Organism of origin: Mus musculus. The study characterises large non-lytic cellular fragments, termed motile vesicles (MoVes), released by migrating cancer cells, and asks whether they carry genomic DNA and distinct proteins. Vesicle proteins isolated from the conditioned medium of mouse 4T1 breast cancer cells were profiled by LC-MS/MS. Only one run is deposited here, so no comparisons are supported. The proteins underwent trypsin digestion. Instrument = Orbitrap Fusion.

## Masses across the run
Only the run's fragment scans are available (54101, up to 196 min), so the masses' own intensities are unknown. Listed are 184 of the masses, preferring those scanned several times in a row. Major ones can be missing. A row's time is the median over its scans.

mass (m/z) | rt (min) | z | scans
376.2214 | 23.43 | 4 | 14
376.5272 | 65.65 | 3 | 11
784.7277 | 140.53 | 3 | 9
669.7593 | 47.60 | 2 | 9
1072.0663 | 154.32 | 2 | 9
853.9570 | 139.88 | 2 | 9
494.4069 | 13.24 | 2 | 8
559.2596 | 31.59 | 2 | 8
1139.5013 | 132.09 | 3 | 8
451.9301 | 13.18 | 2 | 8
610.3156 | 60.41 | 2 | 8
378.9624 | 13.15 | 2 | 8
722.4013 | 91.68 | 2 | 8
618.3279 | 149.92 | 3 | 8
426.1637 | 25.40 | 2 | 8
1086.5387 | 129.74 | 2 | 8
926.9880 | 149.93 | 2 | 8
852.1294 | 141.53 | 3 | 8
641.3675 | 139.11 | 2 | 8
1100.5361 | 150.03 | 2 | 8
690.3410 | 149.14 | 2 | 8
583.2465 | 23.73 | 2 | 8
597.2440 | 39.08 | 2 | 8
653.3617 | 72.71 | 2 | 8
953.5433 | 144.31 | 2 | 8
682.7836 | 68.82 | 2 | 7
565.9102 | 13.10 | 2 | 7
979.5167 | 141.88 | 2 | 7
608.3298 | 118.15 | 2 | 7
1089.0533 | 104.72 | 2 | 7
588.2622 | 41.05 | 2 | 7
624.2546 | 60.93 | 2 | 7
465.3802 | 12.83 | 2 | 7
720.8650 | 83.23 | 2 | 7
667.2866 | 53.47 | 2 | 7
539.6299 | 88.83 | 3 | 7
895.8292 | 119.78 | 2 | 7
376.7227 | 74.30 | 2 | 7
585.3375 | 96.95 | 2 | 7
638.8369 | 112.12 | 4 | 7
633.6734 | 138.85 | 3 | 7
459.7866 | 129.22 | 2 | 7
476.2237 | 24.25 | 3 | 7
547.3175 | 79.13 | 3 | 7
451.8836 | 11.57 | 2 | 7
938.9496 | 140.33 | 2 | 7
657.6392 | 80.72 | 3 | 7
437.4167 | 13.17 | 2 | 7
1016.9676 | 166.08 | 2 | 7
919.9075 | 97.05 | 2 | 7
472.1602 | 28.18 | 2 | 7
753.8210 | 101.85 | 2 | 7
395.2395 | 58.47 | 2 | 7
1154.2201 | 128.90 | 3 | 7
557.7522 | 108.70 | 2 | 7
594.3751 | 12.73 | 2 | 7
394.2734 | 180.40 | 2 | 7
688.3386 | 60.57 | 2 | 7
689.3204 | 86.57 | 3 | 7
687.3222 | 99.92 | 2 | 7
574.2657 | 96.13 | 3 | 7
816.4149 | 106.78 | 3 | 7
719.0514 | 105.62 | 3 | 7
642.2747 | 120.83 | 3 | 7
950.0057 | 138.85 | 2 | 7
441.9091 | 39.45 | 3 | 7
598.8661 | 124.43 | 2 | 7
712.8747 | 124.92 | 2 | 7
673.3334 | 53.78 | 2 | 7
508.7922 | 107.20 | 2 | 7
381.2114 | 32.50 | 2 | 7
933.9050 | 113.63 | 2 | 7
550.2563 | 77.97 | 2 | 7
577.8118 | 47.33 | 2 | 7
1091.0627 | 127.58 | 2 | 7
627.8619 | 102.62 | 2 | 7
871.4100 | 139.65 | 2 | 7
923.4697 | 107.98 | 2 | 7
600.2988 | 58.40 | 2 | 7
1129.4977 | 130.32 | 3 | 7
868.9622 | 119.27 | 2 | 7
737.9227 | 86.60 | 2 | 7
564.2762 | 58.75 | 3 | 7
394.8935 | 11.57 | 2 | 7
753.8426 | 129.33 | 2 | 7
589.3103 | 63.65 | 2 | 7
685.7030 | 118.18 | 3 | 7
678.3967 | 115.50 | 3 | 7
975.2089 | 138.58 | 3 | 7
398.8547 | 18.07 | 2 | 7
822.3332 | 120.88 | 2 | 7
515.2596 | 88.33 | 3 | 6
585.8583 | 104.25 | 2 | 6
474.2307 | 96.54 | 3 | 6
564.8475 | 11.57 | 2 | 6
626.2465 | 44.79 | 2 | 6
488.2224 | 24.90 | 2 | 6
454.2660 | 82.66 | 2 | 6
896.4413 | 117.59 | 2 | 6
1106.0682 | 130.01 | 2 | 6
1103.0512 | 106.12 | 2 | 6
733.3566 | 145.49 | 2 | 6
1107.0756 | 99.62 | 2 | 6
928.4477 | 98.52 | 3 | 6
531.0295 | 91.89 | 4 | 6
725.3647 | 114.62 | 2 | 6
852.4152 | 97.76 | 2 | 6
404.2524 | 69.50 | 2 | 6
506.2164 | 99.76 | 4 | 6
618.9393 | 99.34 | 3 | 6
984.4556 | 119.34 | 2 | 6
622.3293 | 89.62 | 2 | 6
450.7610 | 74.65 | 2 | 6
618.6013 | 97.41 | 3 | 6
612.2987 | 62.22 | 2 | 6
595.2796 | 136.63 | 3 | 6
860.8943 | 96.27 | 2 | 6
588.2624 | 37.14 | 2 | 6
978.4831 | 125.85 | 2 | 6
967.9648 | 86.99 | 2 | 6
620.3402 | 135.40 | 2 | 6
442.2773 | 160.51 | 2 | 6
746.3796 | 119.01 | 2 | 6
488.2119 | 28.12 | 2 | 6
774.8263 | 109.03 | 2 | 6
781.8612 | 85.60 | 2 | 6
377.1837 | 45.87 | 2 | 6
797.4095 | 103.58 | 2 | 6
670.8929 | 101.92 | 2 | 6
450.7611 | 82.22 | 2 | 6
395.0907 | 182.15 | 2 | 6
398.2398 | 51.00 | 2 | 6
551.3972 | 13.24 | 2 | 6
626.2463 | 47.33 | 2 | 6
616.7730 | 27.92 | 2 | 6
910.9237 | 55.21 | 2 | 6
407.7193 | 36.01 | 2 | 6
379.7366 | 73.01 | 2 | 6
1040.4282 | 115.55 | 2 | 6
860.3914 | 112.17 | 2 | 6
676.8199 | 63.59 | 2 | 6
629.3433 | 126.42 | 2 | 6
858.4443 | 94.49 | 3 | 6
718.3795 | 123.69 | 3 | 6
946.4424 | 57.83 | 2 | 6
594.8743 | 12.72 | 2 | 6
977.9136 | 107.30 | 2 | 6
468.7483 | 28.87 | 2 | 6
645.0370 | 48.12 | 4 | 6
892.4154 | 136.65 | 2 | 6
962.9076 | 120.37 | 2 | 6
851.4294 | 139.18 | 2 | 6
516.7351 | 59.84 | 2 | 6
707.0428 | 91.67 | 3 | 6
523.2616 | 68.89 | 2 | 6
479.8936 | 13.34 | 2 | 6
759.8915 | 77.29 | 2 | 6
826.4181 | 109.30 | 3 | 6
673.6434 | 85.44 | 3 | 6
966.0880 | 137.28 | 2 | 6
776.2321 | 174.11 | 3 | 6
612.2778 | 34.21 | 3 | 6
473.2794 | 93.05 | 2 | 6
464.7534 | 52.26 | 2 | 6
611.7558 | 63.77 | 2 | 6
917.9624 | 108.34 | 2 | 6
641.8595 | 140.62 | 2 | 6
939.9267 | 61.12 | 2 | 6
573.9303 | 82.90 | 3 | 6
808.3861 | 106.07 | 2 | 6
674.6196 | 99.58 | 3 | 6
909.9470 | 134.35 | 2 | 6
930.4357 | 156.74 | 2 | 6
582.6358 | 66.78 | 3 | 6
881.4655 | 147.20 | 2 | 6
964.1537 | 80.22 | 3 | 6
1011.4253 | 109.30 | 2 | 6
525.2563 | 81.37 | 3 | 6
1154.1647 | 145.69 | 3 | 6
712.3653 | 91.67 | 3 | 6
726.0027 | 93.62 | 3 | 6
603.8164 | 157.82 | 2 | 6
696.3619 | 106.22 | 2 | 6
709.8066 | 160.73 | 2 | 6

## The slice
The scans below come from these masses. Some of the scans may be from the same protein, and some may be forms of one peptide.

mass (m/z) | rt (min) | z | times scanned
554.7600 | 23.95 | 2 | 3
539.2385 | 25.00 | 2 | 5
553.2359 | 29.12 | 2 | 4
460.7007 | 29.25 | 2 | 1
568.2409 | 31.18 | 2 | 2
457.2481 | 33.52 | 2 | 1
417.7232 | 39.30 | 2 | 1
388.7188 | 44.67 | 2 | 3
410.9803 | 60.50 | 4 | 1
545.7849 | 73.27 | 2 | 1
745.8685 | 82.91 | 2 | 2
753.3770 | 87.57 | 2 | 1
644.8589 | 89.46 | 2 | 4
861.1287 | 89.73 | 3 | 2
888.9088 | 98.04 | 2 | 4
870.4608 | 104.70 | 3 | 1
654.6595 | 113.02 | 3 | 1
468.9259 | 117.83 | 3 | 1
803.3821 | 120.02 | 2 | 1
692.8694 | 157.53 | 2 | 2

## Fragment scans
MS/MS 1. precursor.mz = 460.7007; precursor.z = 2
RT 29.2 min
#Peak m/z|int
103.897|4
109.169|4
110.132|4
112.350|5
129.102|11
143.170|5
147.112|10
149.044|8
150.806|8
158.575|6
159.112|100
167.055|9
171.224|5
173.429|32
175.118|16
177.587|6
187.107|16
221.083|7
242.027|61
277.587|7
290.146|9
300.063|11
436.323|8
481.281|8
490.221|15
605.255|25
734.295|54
Peptide call: SVEDAEDR
ID confidence: firm, 99%
From: Signal peptide peptidase-like 2A (Sppl2a, Q9JJF9)
Annotated peaks: 159.112 = a2 | 175.118 = y1 | 187.107 = b2 | 290.146 = y2 | 490.221 = y4 | 605.255 = y5 | 734.295 = y6

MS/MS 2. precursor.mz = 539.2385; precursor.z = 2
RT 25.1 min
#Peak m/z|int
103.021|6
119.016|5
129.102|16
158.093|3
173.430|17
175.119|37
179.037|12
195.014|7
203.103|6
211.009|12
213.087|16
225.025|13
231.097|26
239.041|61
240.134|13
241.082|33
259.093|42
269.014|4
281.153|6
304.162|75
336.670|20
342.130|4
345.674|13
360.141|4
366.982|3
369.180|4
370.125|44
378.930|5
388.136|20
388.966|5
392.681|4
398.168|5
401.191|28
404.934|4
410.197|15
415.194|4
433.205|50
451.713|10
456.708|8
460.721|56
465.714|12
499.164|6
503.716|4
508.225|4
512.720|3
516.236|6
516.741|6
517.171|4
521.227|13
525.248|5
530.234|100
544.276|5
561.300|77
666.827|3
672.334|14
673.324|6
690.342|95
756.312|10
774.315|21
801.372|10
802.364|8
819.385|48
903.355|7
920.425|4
Peptide call: EEEEKEER
ID confidence: tentative, 60%
Also possible: EEEEEKER, speculative, 15%
The order of two neighbouring residues is in doubt.
Annotated peaks (first sequence): 158.093 = y1-NH3 | 175.119 = y1 | 231.097 = a2 | 241.082 = b2-H2O | 259.093 = b2 | 281.153 = y4 2+ | 304.162 = y2 | 336.670 = y5-H2O 2+ | 345.674 = y5 2+ | 360.141 = a3 | 370.125 = b3-H2O | 388.136 = b3 | 401.191 = y6-H2O 2+ | 410.197 = y6 2+ | 415.194 = y3-H2O | 433.205 = y3 | 465.714 = y7-H2O 2+ | 499.164 = b4-H2O | 530.234 = precursor-H2O 2+ | 544.276 = y4-NH3 | 561.300 = y4 | 672.334 = y5-H2O | 690.342 = y5 | 756.312 = b6-H2O | 774.315 = b6 | 801.372 = y6-H2O | 802.364 = y6-NH3 | 819.385 = y6 | 903.355 = b7

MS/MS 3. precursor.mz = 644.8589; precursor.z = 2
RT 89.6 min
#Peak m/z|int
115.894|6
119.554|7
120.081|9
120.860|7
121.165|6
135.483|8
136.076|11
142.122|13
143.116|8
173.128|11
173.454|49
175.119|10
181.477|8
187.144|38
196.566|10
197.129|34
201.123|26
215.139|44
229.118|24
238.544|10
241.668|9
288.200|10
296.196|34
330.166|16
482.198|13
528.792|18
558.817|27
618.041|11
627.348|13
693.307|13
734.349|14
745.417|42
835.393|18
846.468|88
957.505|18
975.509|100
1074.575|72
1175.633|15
Peptide call: LTVETTQDILR
ID confidence: firm, 99%
From: Cell surface A33 antigen (Gpa33, Q9JKA5)
Annotated peaks: 173.128 = internal TV-CO | 175.119 = y1 | 187.144 = a2 | 197.129 = b2-H2O | 201.123 = internal TV | 215.139 = b2 | 229.118 = internal VE | 288.200 = y2 | 296.196 = b3-H2O | 330.166 = internal TVE | 528.792 = y9-H2O 2+ | 627.348 = y5-NH3 | 745.417 = y6 | 846.468 = y7 | 957.505 = y8-H2O | 975.509 = y8 | 1074.575 = y9 | 1175.633 = y10

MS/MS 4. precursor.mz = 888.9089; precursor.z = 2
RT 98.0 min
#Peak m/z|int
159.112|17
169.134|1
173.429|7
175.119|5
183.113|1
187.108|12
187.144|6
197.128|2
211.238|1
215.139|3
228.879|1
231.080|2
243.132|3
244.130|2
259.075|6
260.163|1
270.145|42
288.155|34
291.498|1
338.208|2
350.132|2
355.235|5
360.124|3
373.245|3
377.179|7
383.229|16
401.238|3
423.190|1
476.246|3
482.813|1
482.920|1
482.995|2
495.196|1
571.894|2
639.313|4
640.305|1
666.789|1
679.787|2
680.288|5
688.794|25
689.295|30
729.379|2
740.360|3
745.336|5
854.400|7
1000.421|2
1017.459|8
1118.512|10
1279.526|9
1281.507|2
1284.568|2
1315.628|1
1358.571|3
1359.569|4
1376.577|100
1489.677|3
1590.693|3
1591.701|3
Peptide call: SVTLPC(+58.01)TYNTYVSDR
ID confidence: firm, 99%
From: Cell surface A33 antigen (Gpa33, Q9JKA5)
Annotated peaks: 159.112 = a2 | 175.119 = y1 | 187.108 = b2 | 187.144 = internal TL-CO | 197.128 = internal TL-H2O | 215.139 = internal TL | 231.080 = internal PC(+58.01)-CO | 259.075 = internal PC(+58.01) | 260.163 = a3 | 270.145 = b3-H2O | 288.155 = b3 | 360.124 = internal PC(+58.01)T | 373.245 = a4 | 377.179 = y3 | 383.229 = b4-H2O | 401.238 = b4 | 476.246 = y4 | 639.313 = y5 | 679.787 = y11-H2O 2+ | 688.794 = y11 2+ | 689.295 = y11 2+ M+1 | 740.360 = y6 | 745.336 = y12 2+ | 854.400 = y7 | 1017.459 = y8 | 1118.512 = y9 | 1279.526 = y10 | 1358.571 = y11-H2O | 1359.569 = y11-H2O M+1 | 1376.577 = y11

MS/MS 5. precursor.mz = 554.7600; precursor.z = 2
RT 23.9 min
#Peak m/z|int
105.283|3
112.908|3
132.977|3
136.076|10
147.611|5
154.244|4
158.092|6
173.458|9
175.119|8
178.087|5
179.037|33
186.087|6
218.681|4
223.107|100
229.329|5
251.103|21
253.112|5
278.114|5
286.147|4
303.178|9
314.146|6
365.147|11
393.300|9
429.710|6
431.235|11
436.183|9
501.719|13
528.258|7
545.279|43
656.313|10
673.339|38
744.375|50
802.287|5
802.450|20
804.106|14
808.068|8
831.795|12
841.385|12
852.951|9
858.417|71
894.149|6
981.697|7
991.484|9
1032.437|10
Peptide call: SYNAQNQQR
ID confidence: firm, 99%
From: Cell surface A33 antigen (Gpa33, Q9JKA5)
Annotated peaks: 136.076 = imm. Y | 158.092 = y1-NH3 | 175.119 = y1 | 186.087 = internal NA | 223.107 = a2 | 251.103 = b2 | 278.114 = internal YN | 286.147 = y2-NH3 | 303.178 = y2 | 314.146 = internal NAQ | 365.147 = b3 | 429.710 = y7 2+ | 431.235 = y3 | 436.183 = b4 | 545.279 = y4 | 656.313 = y5-NH3 | 673.339 = y5 | 744.375 = y6 | 841.385 = y7-NH3 | 858.417 = y7

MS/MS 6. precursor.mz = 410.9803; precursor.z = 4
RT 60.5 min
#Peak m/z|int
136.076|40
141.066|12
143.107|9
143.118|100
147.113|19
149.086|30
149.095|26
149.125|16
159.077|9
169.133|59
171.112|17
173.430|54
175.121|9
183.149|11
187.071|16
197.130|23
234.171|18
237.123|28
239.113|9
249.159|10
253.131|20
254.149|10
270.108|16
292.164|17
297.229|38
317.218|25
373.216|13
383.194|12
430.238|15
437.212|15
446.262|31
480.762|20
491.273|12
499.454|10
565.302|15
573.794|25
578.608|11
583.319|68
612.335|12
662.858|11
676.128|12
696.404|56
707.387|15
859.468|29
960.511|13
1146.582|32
Peptide call: AVKPVGETYIHEGLK
ID confidence: firm, 99%
From: Anthrax toxin receptor 2 (Antxr2, Q6DFX2)
Annotated peaks: 136.076 = imm. Y | 143.118 = a2 | 147.113 = y1 | 159.077 = internal GE-CO | 169.133 = internal PV-CO | 171.112 = b2 | 187.071 = internal GE | 197.130 = internal PV | 254.149 = internal PVG | 292.164 = y5 2+ | 317.218 = y3 | 383.194 = internal PVGE | 430.238 = y7 2+ | 437.212 = internal IHEG | 446.262 = y4 | 480.762 = y8 2+ | 573.794 = y10 2+ | 583.319 = y5 | 696.404 = y6 | 859.468 = y7 | 960.511 = y8 | 1146.582 = y10

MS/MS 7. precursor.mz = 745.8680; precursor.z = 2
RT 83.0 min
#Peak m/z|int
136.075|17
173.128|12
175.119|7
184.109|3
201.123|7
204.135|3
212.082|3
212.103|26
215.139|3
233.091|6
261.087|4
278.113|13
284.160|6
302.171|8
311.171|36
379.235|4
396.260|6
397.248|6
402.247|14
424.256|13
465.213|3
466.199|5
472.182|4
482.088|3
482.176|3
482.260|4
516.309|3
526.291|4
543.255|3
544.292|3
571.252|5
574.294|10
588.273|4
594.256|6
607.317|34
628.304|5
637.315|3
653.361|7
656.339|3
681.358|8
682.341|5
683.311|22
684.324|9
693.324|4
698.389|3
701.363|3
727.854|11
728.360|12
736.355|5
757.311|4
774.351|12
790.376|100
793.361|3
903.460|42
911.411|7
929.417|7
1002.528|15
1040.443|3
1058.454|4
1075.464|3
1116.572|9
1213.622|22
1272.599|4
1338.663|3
Peptide call: YNPNVLPVQC(+58.01)TGK
ID confidence: firm, 99%
From: Sodium/potassium-transporting ATPase subunit beta-1 (Atp1b1, P14094)
Annotated peaks: 136.075 = imm. Y | 184.109 = internal NP-CO | 204.135 = y2 | 212.103 = internal NP | 261.087 = b2-NH3 | 278.113 = b2 | 311.171 = internal PNV | 424.256 = internal PNVL | 466.199 = y4 | 472.182 = b4-NH3 | 571.252 = b5-NH3 | 588.273 = b5 | 594.256 = y5 | 607.317 = y11 2+ | 693.324 = y6 | 701.363 = b6 | 790.376 = y7 | 903.460 = y8 | 1002.528 = y9 | 1116.572 = y10 | 1213.622 = y11

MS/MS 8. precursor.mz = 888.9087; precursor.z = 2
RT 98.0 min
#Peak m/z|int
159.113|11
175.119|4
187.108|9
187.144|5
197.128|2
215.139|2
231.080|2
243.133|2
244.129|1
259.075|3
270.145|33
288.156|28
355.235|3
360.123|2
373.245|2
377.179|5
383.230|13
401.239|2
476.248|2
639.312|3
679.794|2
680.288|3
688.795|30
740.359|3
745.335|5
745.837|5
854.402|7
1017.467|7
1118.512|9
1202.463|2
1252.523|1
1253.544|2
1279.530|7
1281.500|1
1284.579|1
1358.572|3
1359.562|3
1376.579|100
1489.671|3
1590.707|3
The same precursor as scan 4 and at about the same time. Recurring here: scan 4's y6, y7, y8, y9, y10, y11, y11 2+ and y12 2+.
Peptide call: SVTLPC(+58.01)TYNTYVSDR
ID confidence: firm, 99%
From: Cell surface A33 antigen (Gpa33, Q9JKA5)
Annotated peaks: 159.113 = a2 | 175.119 = y1 | 187.108 = b2 | 187.144 = internal TL-CO | 197.128 = internal TL-H2O | 215.139 = internal TL | 231.080 = internal PC(+58.01)-CO | 259.075 = internal PC(+58.01) | 270.145 = b3-H2O | 288.156 = b3 | 360.123 = internal PC(+58.01)T | 373.245 = a4 | 377.179 = y3 | 383.230 = b4-H2O | 401.239 = b4 | 476.248 = y4 | 639.312 = y5 | 679.794 = y11-H2O 2+ | 680.288 = y11-NH3 2+ | 688.795 = y11 2+ | 740.359 = y6 | 745.335 = y12 2+ | 745.837 = y12 2+ M+1 | 854.402 = y7 | 1017.467 = y8 | 1118.512 = y9 | 1279.530 = y10 | 1358.572 = y11-H2O | 1359.562 = y11-NH3 | 1376.579 = y11 | 1489.671 = y12 | 1590.707 = y13

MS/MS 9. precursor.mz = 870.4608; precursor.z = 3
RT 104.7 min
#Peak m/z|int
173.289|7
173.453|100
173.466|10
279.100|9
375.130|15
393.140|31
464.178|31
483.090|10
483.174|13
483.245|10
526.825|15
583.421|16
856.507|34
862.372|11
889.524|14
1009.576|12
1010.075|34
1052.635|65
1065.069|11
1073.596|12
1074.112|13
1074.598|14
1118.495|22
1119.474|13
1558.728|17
Peptide call: (+27.99)-SYNAQNQQRPLTQPVSGEPLLLK
ID confidence: speculative, 25%
Also possible: S(+27.99)YNAQNQQRPLTQPVSGEPLLLK, speculative, 15%
The peaks do not settle the modification site.
From: Cell surface A33 antigen (Gpa33, Q9JKA5), if the peptide is right
Annotated peaks (first sequence): 279.100 = b2 | 375.130 = b3-H2O | 393.140 = b3 | 464.178 = b4 | 526.825 = y10 2+ | 583.421 = y5 | 856.507 = y8 | 1009.576 = y18 2+ | 1052.635 = y10 | 1065.069 = y19-NH3 2+ | 1073.596 = y19 2+ | 1118.495 = b9

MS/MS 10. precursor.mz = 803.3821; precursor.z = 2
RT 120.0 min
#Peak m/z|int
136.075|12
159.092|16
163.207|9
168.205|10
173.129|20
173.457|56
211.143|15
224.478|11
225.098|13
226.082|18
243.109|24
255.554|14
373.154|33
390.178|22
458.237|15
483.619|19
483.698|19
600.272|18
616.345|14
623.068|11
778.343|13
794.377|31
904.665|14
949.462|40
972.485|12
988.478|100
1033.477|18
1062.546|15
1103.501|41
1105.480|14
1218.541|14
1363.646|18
Peptide call: QNFIDPLQNLC(+58.01)DK
ID confidence: good, 90%
From: Endophilin-A2 (Sh3gl1, Q62419)
Annotated peaks: 211.143 = internal PL | 225.098 = b2-H2O | 226.082 = b2-NH3 | 243.109 = b2 | 373.154 = b3-NH3 | 390.178 = b3 | 600.272 = b5-H2O | 778.343 = y6 | 794.377 = precursor-H2O 2+ | 988.478 = y8 | 1103.501 = y9 | 1363.646 = y11

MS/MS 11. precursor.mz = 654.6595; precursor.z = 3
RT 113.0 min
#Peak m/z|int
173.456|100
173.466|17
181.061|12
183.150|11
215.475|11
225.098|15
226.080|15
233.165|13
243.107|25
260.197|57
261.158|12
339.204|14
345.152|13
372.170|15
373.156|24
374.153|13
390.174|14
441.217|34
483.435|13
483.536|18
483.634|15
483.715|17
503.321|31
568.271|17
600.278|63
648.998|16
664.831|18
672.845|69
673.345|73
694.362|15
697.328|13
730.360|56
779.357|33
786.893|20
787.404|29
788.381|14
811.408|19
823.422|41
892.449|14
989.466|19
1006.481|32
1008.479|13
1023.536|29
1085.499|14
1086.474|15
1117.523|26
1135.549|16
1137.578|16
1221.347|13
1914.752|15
Peptide call: QNFIDPLQNLC(+58.01)DKDLK
ID confidence: firm, 99%
From: Endophilin-A2 (Sh3gl1, Q62419)
Annotated peaks: 225.098 = b2-H2O | 226.080 = b2-NH3 | 233.165 = internal FI-CO | 243.107 = b2 | 260.197 = y2 | 261.158 = internal FI | 339.204 = internal PLQ | 372.170 = b3-H2O | 373.156 = b3-NH3 | 390.174 = b3 | 503.321 = y4 | 600.278 = b5-H2O | 672.845 = y11 2+ | 673.345 = y11 2+ M+1 | 697.328 = b6-H2O | 730.360 = y12 2+ | 779.357 = y6 | 786.893 = y13 2+ | 811.408 = b7-NH3 | 892.449 = y7 | 989.466 = y8-NH3 | 1006.481 = y8 | 1117.523 = y9-NH3

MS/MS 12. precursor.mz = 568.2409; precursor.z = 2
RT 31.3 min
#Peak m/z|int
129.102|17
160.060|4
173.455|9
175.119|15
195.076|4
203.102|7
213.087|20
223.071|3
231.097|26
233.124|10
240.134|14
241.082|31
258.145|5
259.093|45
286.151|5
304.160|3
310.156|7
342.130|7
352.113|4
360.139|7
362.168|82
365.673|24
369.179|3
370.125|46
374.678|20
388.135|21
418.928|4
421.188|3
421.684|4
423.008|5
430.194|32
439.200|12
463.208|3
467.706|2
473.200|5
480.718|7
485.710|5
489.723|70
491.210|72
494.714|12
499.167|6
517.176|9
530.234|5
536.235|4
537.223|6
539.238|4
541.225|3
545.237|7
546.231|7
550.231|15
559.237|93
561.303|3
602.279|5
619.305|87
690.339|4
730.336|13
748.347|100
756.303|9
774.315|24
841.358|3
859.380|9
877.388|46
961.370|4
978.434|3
Peptide call: EEEEEK(+58.01)ER
ID confidence: tentative, 55%
From: Voltage-dependent L-type calcium channel subunit alpha-1C (Cacna1c, Q01815) (or a close relative), if the peptide is right
Annotated peaks: 175.119 = y1 | 231.097 = a2 | 241.082 = b2-H2O | 259.093 = b2 | 286.151 = y2-H2O | 304.160 = y2 | 310.156 = y4 2+ | 360.139 = a3 | 365.673 = y5-H2O 2+ | 370.125 = b3-H2O | 374.678 = y5 2+ | 388.135 = b3 | 430.194 = y6-H2O 2+ | 439.200 = y6 2+ | 494.714 = y7-H2O 2+ | 499.167 = b4-H2O | 517.176 = b4 | 559.237 = precursor-H2O 2+ | 602.279 = y4-NH3 | 619.305 = y4 | 730.336 = y5-H2O | 748.347 = y5 | 859.380 = y6-H2O | 877.388 = y6 | 961.370 = b7

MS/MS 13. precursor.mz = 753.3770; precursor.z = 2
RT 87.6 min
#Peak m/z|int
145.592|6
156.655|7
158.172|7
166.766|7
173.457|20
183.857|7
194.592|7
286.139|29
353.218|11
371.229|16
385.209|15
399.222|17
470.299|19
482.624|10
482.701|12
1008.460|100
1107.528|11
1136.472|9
Peptide call: LDGLVPSYAENEAK
ID confidence: tentative, 60%
From: Anthrax toxin receptor 2 (Antxr2, Q6DFX2), if the peptide is right
Annotated peaks: 286.139 = b3 | 371.229 = a4 | 385.209 = internal DGLV | 399.222 = b4 | 1008.460 = y9 | 1107.528 = y10

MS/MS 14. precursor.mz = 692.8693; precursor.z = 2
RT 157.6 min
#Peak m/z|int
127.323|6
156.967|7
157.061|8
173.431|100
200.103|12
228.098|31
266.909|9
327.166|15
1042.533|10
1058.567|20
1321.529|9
Peptide call: (+27.99)-QAVQILEELADK
ID confidence: tentative, 40%
From: Endophilin-A2 (Sh3gl1, Q62419), if the peptide is right
Annotated peaks: 157.061 = b1 | 200.103 = a2 | 228.098 = b2 | 327.166 = b3 | 1058.567 = y9

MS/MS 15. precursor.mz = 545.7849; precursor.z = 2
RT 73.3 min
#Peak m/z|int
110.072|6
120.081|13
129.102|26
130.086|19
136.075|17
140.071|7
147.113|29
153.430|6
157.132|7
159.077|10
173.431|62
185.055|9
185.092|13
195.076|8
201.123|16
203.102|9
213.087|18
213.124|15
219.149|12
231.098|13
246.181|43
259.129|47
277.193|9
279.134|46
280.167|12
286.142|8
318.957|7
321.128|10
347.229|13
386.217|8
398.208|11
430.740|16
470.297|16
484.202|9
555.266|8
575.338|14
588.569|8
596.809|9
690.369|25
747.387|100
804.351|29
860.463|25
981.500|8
Peptide call: ETLGDDITVK
ID confidence: firm, 99%
From: Signal peptide peptidase-like 2A (Sppl2a, Q9JJF9)
Annotated peaks: 129.102 = y1-H2O | 130.086 = y1-NH3 | 147.113 = y1 | 201.123 = internal TV | 203.102 = a2 | 213.087 = b2-H2O | 231.098 = b2 | 246.181 = y2 | 286.142 = internal LGD | 347.229 = y3 | 430.740 = y8 2+ | 575.338 = y5 | 690.369 = y6 | 747.387 = y7 | 860.463 = y8

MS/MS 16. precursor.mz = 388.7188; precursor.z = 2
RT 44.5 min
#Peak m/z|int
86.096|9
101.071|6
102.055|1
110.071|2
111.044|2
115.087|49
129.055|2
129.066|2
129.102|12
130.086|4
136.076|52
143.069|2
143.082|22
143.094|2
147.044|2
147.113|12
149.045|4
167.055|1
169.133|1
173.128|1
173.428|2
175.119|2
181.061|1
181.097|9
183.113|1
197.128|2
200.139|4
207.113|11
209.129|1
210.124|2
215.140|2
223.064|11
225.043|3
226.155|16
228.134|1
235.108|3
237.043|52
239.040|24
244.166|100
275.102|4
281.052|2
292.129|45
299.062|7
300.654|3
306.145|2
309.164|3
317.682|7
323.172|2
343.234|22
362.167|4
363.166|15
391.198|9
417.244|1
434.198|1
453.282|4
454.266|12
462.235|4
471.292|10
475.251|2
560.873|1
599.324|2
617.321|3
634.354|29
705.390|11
Peptide call: AAYQVPK
ID confidence: firm, 99%
From: Cell surface A33 antigen (Gpa33, Q9JKA5)
Annotated peaks: 101.071 = imm. Q | 115.087 = a2 | 129.102 = y1-H2O | 130.086 = y1-NH3 | 136.076 = imm. Y | 143.082 = b2 | 147.113 = y1 | 169.133 = internal VP-CO | 197.128 = internal VP | 200.139 = internal QV-CO | 207.113 = internal AY-CO | 226.155 = y2-H2O | 228.134 = internal QV | 235.108 = internal AY | 244.166 = y2 | 292.129 = internal YQ | 306.145 = b3 | 317.682 = y5 2+ | 343.234 = y3 | 363.166 = internal AYQ | 391.198 = internal YQV | 434.198 = b4 | 453.282 = y4-H2O | 454.266 = y4-NH3 | 462.235 = internal AYQV | 471.292 = y4 | 634.354 = y5 | 705.390 = y6

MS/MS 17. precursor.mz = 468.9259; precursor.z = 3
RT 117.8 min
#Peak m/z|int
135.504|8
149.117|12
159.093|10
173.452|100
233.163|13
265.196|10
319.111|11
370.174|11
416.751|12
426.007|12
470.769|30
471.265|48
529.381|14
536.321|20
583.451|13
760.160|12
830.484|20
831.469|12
Peptide call: EGFIQWDKLLR
ID confidence: good, 90%
From: Cell surface A33 antigen (Gpa33, Q9JKA5)
Annotated peaks: 159.093 = imm. W | 265.196 = y4 2+ | 470.769 = y7-H2O 2+ | 471.265 = y7-NH3 2+ | 529.381 = y4 | 536.321 = y8 2+ | 830.484 = y6

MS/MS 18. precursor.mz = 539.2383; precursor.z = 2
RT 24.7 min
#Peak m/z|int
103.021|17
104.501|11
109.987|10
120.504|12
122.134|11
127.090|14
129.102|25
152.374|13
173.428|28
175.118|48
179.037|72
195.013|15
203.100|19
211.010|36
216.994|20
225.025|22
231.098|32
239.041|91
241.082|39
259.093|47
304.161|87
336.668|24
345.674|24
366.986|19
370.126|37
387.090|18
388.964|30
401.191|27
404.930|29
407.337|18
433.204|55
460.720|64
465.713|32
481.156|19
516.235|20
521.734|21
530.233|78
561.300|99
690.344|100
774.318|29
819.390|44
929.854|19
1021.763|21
Peptide call: EEEEEKER
ID confidence: good, 90%
From: Voltage-dependent L-type calcium channel subunit alpha-1C (Cacna1c, Q01815) (or a close relative)
Annotated peaks: 175.118 = y1 | 231.098 = a2 | 241.082 = b2-H2O | 259.093 = b2 | 304.161 = y2 | 336.668 = y5-H2O 2+ | 345.674 = y5 2+ | 370.126 = b3-H2O | 401.191 = y6-H2O 2+ | 465.713 = y7-H2O 2+ | 516.235 = internal EEEK | 530.233 = precursor-H2O 2+ | 561.300 = y4 | 690.344 = y5 | 774.318 = b6 | 819.390 = y6

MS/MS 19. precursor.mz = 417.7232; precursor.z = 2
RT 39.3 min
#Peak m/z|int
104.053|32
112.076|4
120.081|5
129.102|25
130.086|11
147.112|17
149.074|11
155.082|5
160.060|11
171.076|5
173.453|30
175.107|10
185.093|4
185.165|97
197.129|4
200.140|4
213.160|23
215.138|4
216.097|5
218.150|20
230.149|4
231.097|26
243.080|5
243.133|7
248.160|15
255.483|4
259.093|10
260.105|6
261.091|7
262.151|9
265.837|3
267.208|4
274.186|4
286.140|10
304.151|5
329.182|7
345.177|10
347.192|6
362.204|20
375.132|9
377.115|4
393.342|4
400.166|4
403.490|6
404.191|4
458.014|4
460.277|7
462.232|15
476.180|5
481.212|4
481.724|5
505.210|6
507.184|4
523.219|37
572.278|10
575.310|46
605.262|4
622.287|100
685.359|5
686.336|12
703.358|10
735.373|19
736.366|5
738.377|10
Peptide call: VIVC(+58.01)NTK
ID confidence: firm, 99%
From: Galectin-3 (Lgals3, P16110)
Annotated peaks: 129.102 = y1-H2O | 130.086 = y1-NH3 | 147.112 = y1 | 185.165 = a2 | 213.160 = b2 | 216.097 = internal NT | 230.149 = y2-H2O | 248.160 = y2 | 261.091 = internal VC(+58.01) | 345.177 = y3-NH3 | 362.204 = y3 | 375.132 = internal VC(+58.01)N | 377.115 = internal C(+58.01)NT | 476.180 = internal VC(+58.01)NT | 505.210 = y4-H2O | 523.219 = y4 | 605.262 = y5-NH3 | 622.287 = y5 | 735.373 = y6

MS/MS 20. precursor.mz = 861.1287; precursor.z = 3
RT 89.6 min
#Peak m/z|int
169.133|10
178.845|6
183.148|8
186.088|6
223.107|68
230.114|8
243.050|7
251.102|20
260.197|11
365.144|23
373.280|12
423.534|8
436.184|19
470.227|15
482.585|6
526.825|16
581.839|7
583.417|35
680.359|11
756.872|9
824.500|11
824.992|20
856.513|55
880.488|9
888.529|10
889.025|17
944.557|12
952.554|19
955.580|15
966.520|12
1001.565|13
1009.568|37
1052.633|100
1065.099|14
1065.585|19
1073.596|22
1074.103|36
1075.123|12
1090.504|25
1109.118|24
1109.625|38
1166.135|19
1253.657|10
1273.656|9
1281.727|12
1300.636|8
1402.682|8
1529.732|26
Against scan 5, this peptide measures about 1472.86 Da heavier. The peaks in common include scan 5's b2, b3 and b4. Shifted by that mass, divided by the ion's charge: scan 5's y7 2+ to 1166.135 (y21 2+ here).
Peptide call: SYNAQNQQRPLTQPVSGEPLLLK
ID confidence: firm, 99%
From: Cell surface A33 antigen (Gpa33, Q9JKA5)
Annotated peaks: 186.088 = internal NA | 223.107 = a2 | 230.114 = internal TQ | 251.102 = b2 | 260.197 = y2 | 365.144 = b3 | 373.280 = y3 | 436.184 = b4 | 470.227 = internal PVSGE | 526.825 = y10 2+ | 581.839 = y11-H2O 2+ | 583.417 = y5 | 756.872 = b13-NH3 2+ | 824.500 = y15 2+ | 856.513 = y8 | 888.529 = y16 2+ | 889.025 = y16 2+ M+1 | 952.554 = y17 2+ | 955.580 = y9 | 1009.568 = y18 2+ | 1052.633 = y10 | 1065.099 = y19-NH3 2+ | 1073.596 = y19 2+ | 1074.103 = y19 2+ M+1 | 1090.504 = b9 | 1109.118 = y20 2+ | 1109.625 = y20 2+ M+1 | 1166.135 = y21 2+ | 1281.727 = y12 | 1300.636 = b11 | 1529.732 = b13

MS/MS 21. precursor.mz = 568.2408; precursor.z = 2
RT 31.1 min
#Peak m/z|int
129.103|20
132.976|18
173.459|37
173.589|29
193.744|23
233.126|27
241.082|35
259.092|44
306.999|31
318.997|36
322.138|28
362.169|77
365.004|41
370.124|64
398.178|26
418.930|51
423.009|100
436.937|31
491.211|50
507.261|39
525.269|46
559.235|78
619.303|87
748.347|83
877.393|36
Peptide call: unknown

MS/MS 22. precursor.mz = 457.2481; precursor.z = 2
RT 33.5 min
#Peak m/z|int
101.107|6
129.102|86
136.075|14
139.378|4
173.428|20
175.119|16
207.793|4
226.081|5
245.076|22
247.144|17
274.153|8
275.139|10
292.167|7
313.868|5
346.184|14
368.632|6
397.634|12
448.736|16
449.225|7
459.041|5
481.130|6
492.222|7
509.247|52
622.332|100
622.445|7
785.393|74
Peptide call: KYIYGNR
ID confidence: firm, 99%
From: Cell surface A33 antigen (Gpa33, Q9JKA5)
Annotated peaks: 101.107 = a1 | 136.075 = imm. Y | 175.119 = y1 | 274.153 = b2-H2O | 275.139 = b2-NH3 | 292.167 = b2 | 346.184 = y3 | 448.736 = precursor-NH3 2+ | 492.222 = y4-NH3 | 509.247 = y4 | 622.332 = y5 | 785.393 = y6

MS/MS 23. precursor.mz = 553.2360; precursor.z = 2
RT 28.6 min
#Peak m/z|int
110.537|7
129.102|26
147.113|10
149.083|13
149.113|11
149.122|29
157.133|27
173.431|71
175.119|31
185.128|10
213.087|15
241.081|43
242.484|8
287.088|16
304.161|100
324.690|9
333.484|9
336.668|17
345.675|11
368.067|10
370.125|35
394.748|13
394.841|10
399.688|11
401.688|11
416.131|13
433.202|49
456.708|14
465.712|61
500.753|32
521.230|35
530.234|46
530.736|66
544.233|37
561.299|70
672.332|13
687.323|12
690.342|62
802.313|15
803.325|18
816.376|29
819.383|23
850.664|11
Compared with scan 18, this peptide measures about 28.00 Da heavier. Shared peaks include scan 18's y1, y2, y4, y5, y5 2+ and y6. Moved by the same mass: scan 18's b2 to 287.088, b6 to 802.313.
Peptide call: (+27.99)-EEEEEKER
ID confidence: fair, 80%
From: Voltage-dependent L-type calcium channel subunit alpha-1C (Cacna1c, Q01815) (or a close relative), if the peptide is right
Annotated peaks: 175.119 = y1 | 287.088 = b2 | 304.161 = y2 | 336.668 = y5-H2O 2+ | 345.675 = y5 2+ | 401.688 = y6-NH3 2+ | 416.131 = b3 | 465.712 = y7-H2O 2+ | 544.233 = precursor-H2O 2+ | 561.299 = y4 | 672.332 = y5-H2O | 690.342 = y5 | 802.313 = b6 | 819.383 = y6

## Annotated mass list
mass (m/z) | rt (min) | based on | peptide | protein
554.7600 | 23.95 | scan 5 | SYNAQNQQR | Gpa33
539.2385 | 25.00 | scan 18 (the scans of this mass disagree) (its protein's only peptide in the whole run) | EEEEEKER | Cacna1c (or a close relative) (rests on one peptide)
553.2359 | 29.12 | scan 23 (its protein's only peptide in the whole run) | (+27.99)-EEEEEKER (uncertain) | Cacna1c (or a close relative), if the peptide is right (rests on one peptide)
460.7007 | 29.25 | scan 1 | SVEDAEDR | Sppl2a
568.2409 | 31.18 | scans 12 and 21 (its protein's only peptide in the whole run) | EEEEEK(+58.01)ER (uncertain) | Cacna1c (or a close relative), if the peptide is right (rests on one peptide)
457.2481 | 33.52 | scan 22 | KYIYGNR | Gpa33
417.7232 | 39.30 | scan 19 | VIVC(+58.01)NTK | Lgals3
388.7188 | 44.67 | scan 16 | AAYQVPK | Gpa33
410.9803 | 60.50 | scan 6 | AVKPVGETYIHEGLK | Antxr2
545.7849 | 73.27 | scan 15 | ETLGDDITVK | Sppl2a
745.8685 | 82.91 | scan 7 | YNPNVLPVQC(+58.01)TGK | Atp1b1
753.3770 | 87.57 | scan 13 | LDGLVPSYAENEAK (uncertain) | Antxr2, if the peptide is right
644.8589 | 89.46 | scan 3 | LTVETTQDILR | Gpa33
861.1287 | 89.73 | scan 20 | SYNAQNQQRPLTQPVSGEPLLLK | Gpa33
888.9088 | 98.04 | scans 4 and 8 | SVTLPC(+58.01)TYNTYVSDR | Gpa33
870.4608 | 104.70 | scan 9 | (+27.99)-SYNAQNQQRPLTQPVSGEPLLLK (only a guess) | Gpa33, if the peptide is right
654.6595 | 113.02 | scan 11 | QNFIDPLQNLC(+58.01)DKDLK | Sh3gl1
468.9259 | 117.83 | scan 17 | EGFIQWDKLLR | Gpa33
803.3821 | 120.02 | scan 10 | QNFIDPLQNLC(+58.01)DK | Sh3gl1
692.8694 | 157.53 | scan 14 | (+27.99)-QAVQILEELADK (only a guess) | Sh3gl1, if the peptide is right

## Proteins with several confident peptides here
- Scans 1 and 15: 2 peptides of Signal peptide peptidase-like 2A (Sppl2a, Q9JJF9). These scans cover residues 153-162 and 203-210 of its 523 residues.
- Scans 3, 4, 5, 8, 16, 17, 20 and 22: 7 peptides of Cell surface A33 antigen (Gpa33, Q9JKA5). These scans cover residues 22-32, 38-63, 78-84, 177-199 and 279-285 of its 319 residues. Scan 9 may belong here too.
- Scans 10 and 11: 2 peptides of Endophilin-A2 (Sh3gl1, Q62419). These scans cover residues 137-152 of its 368 residues. Scan 14 may belong here too.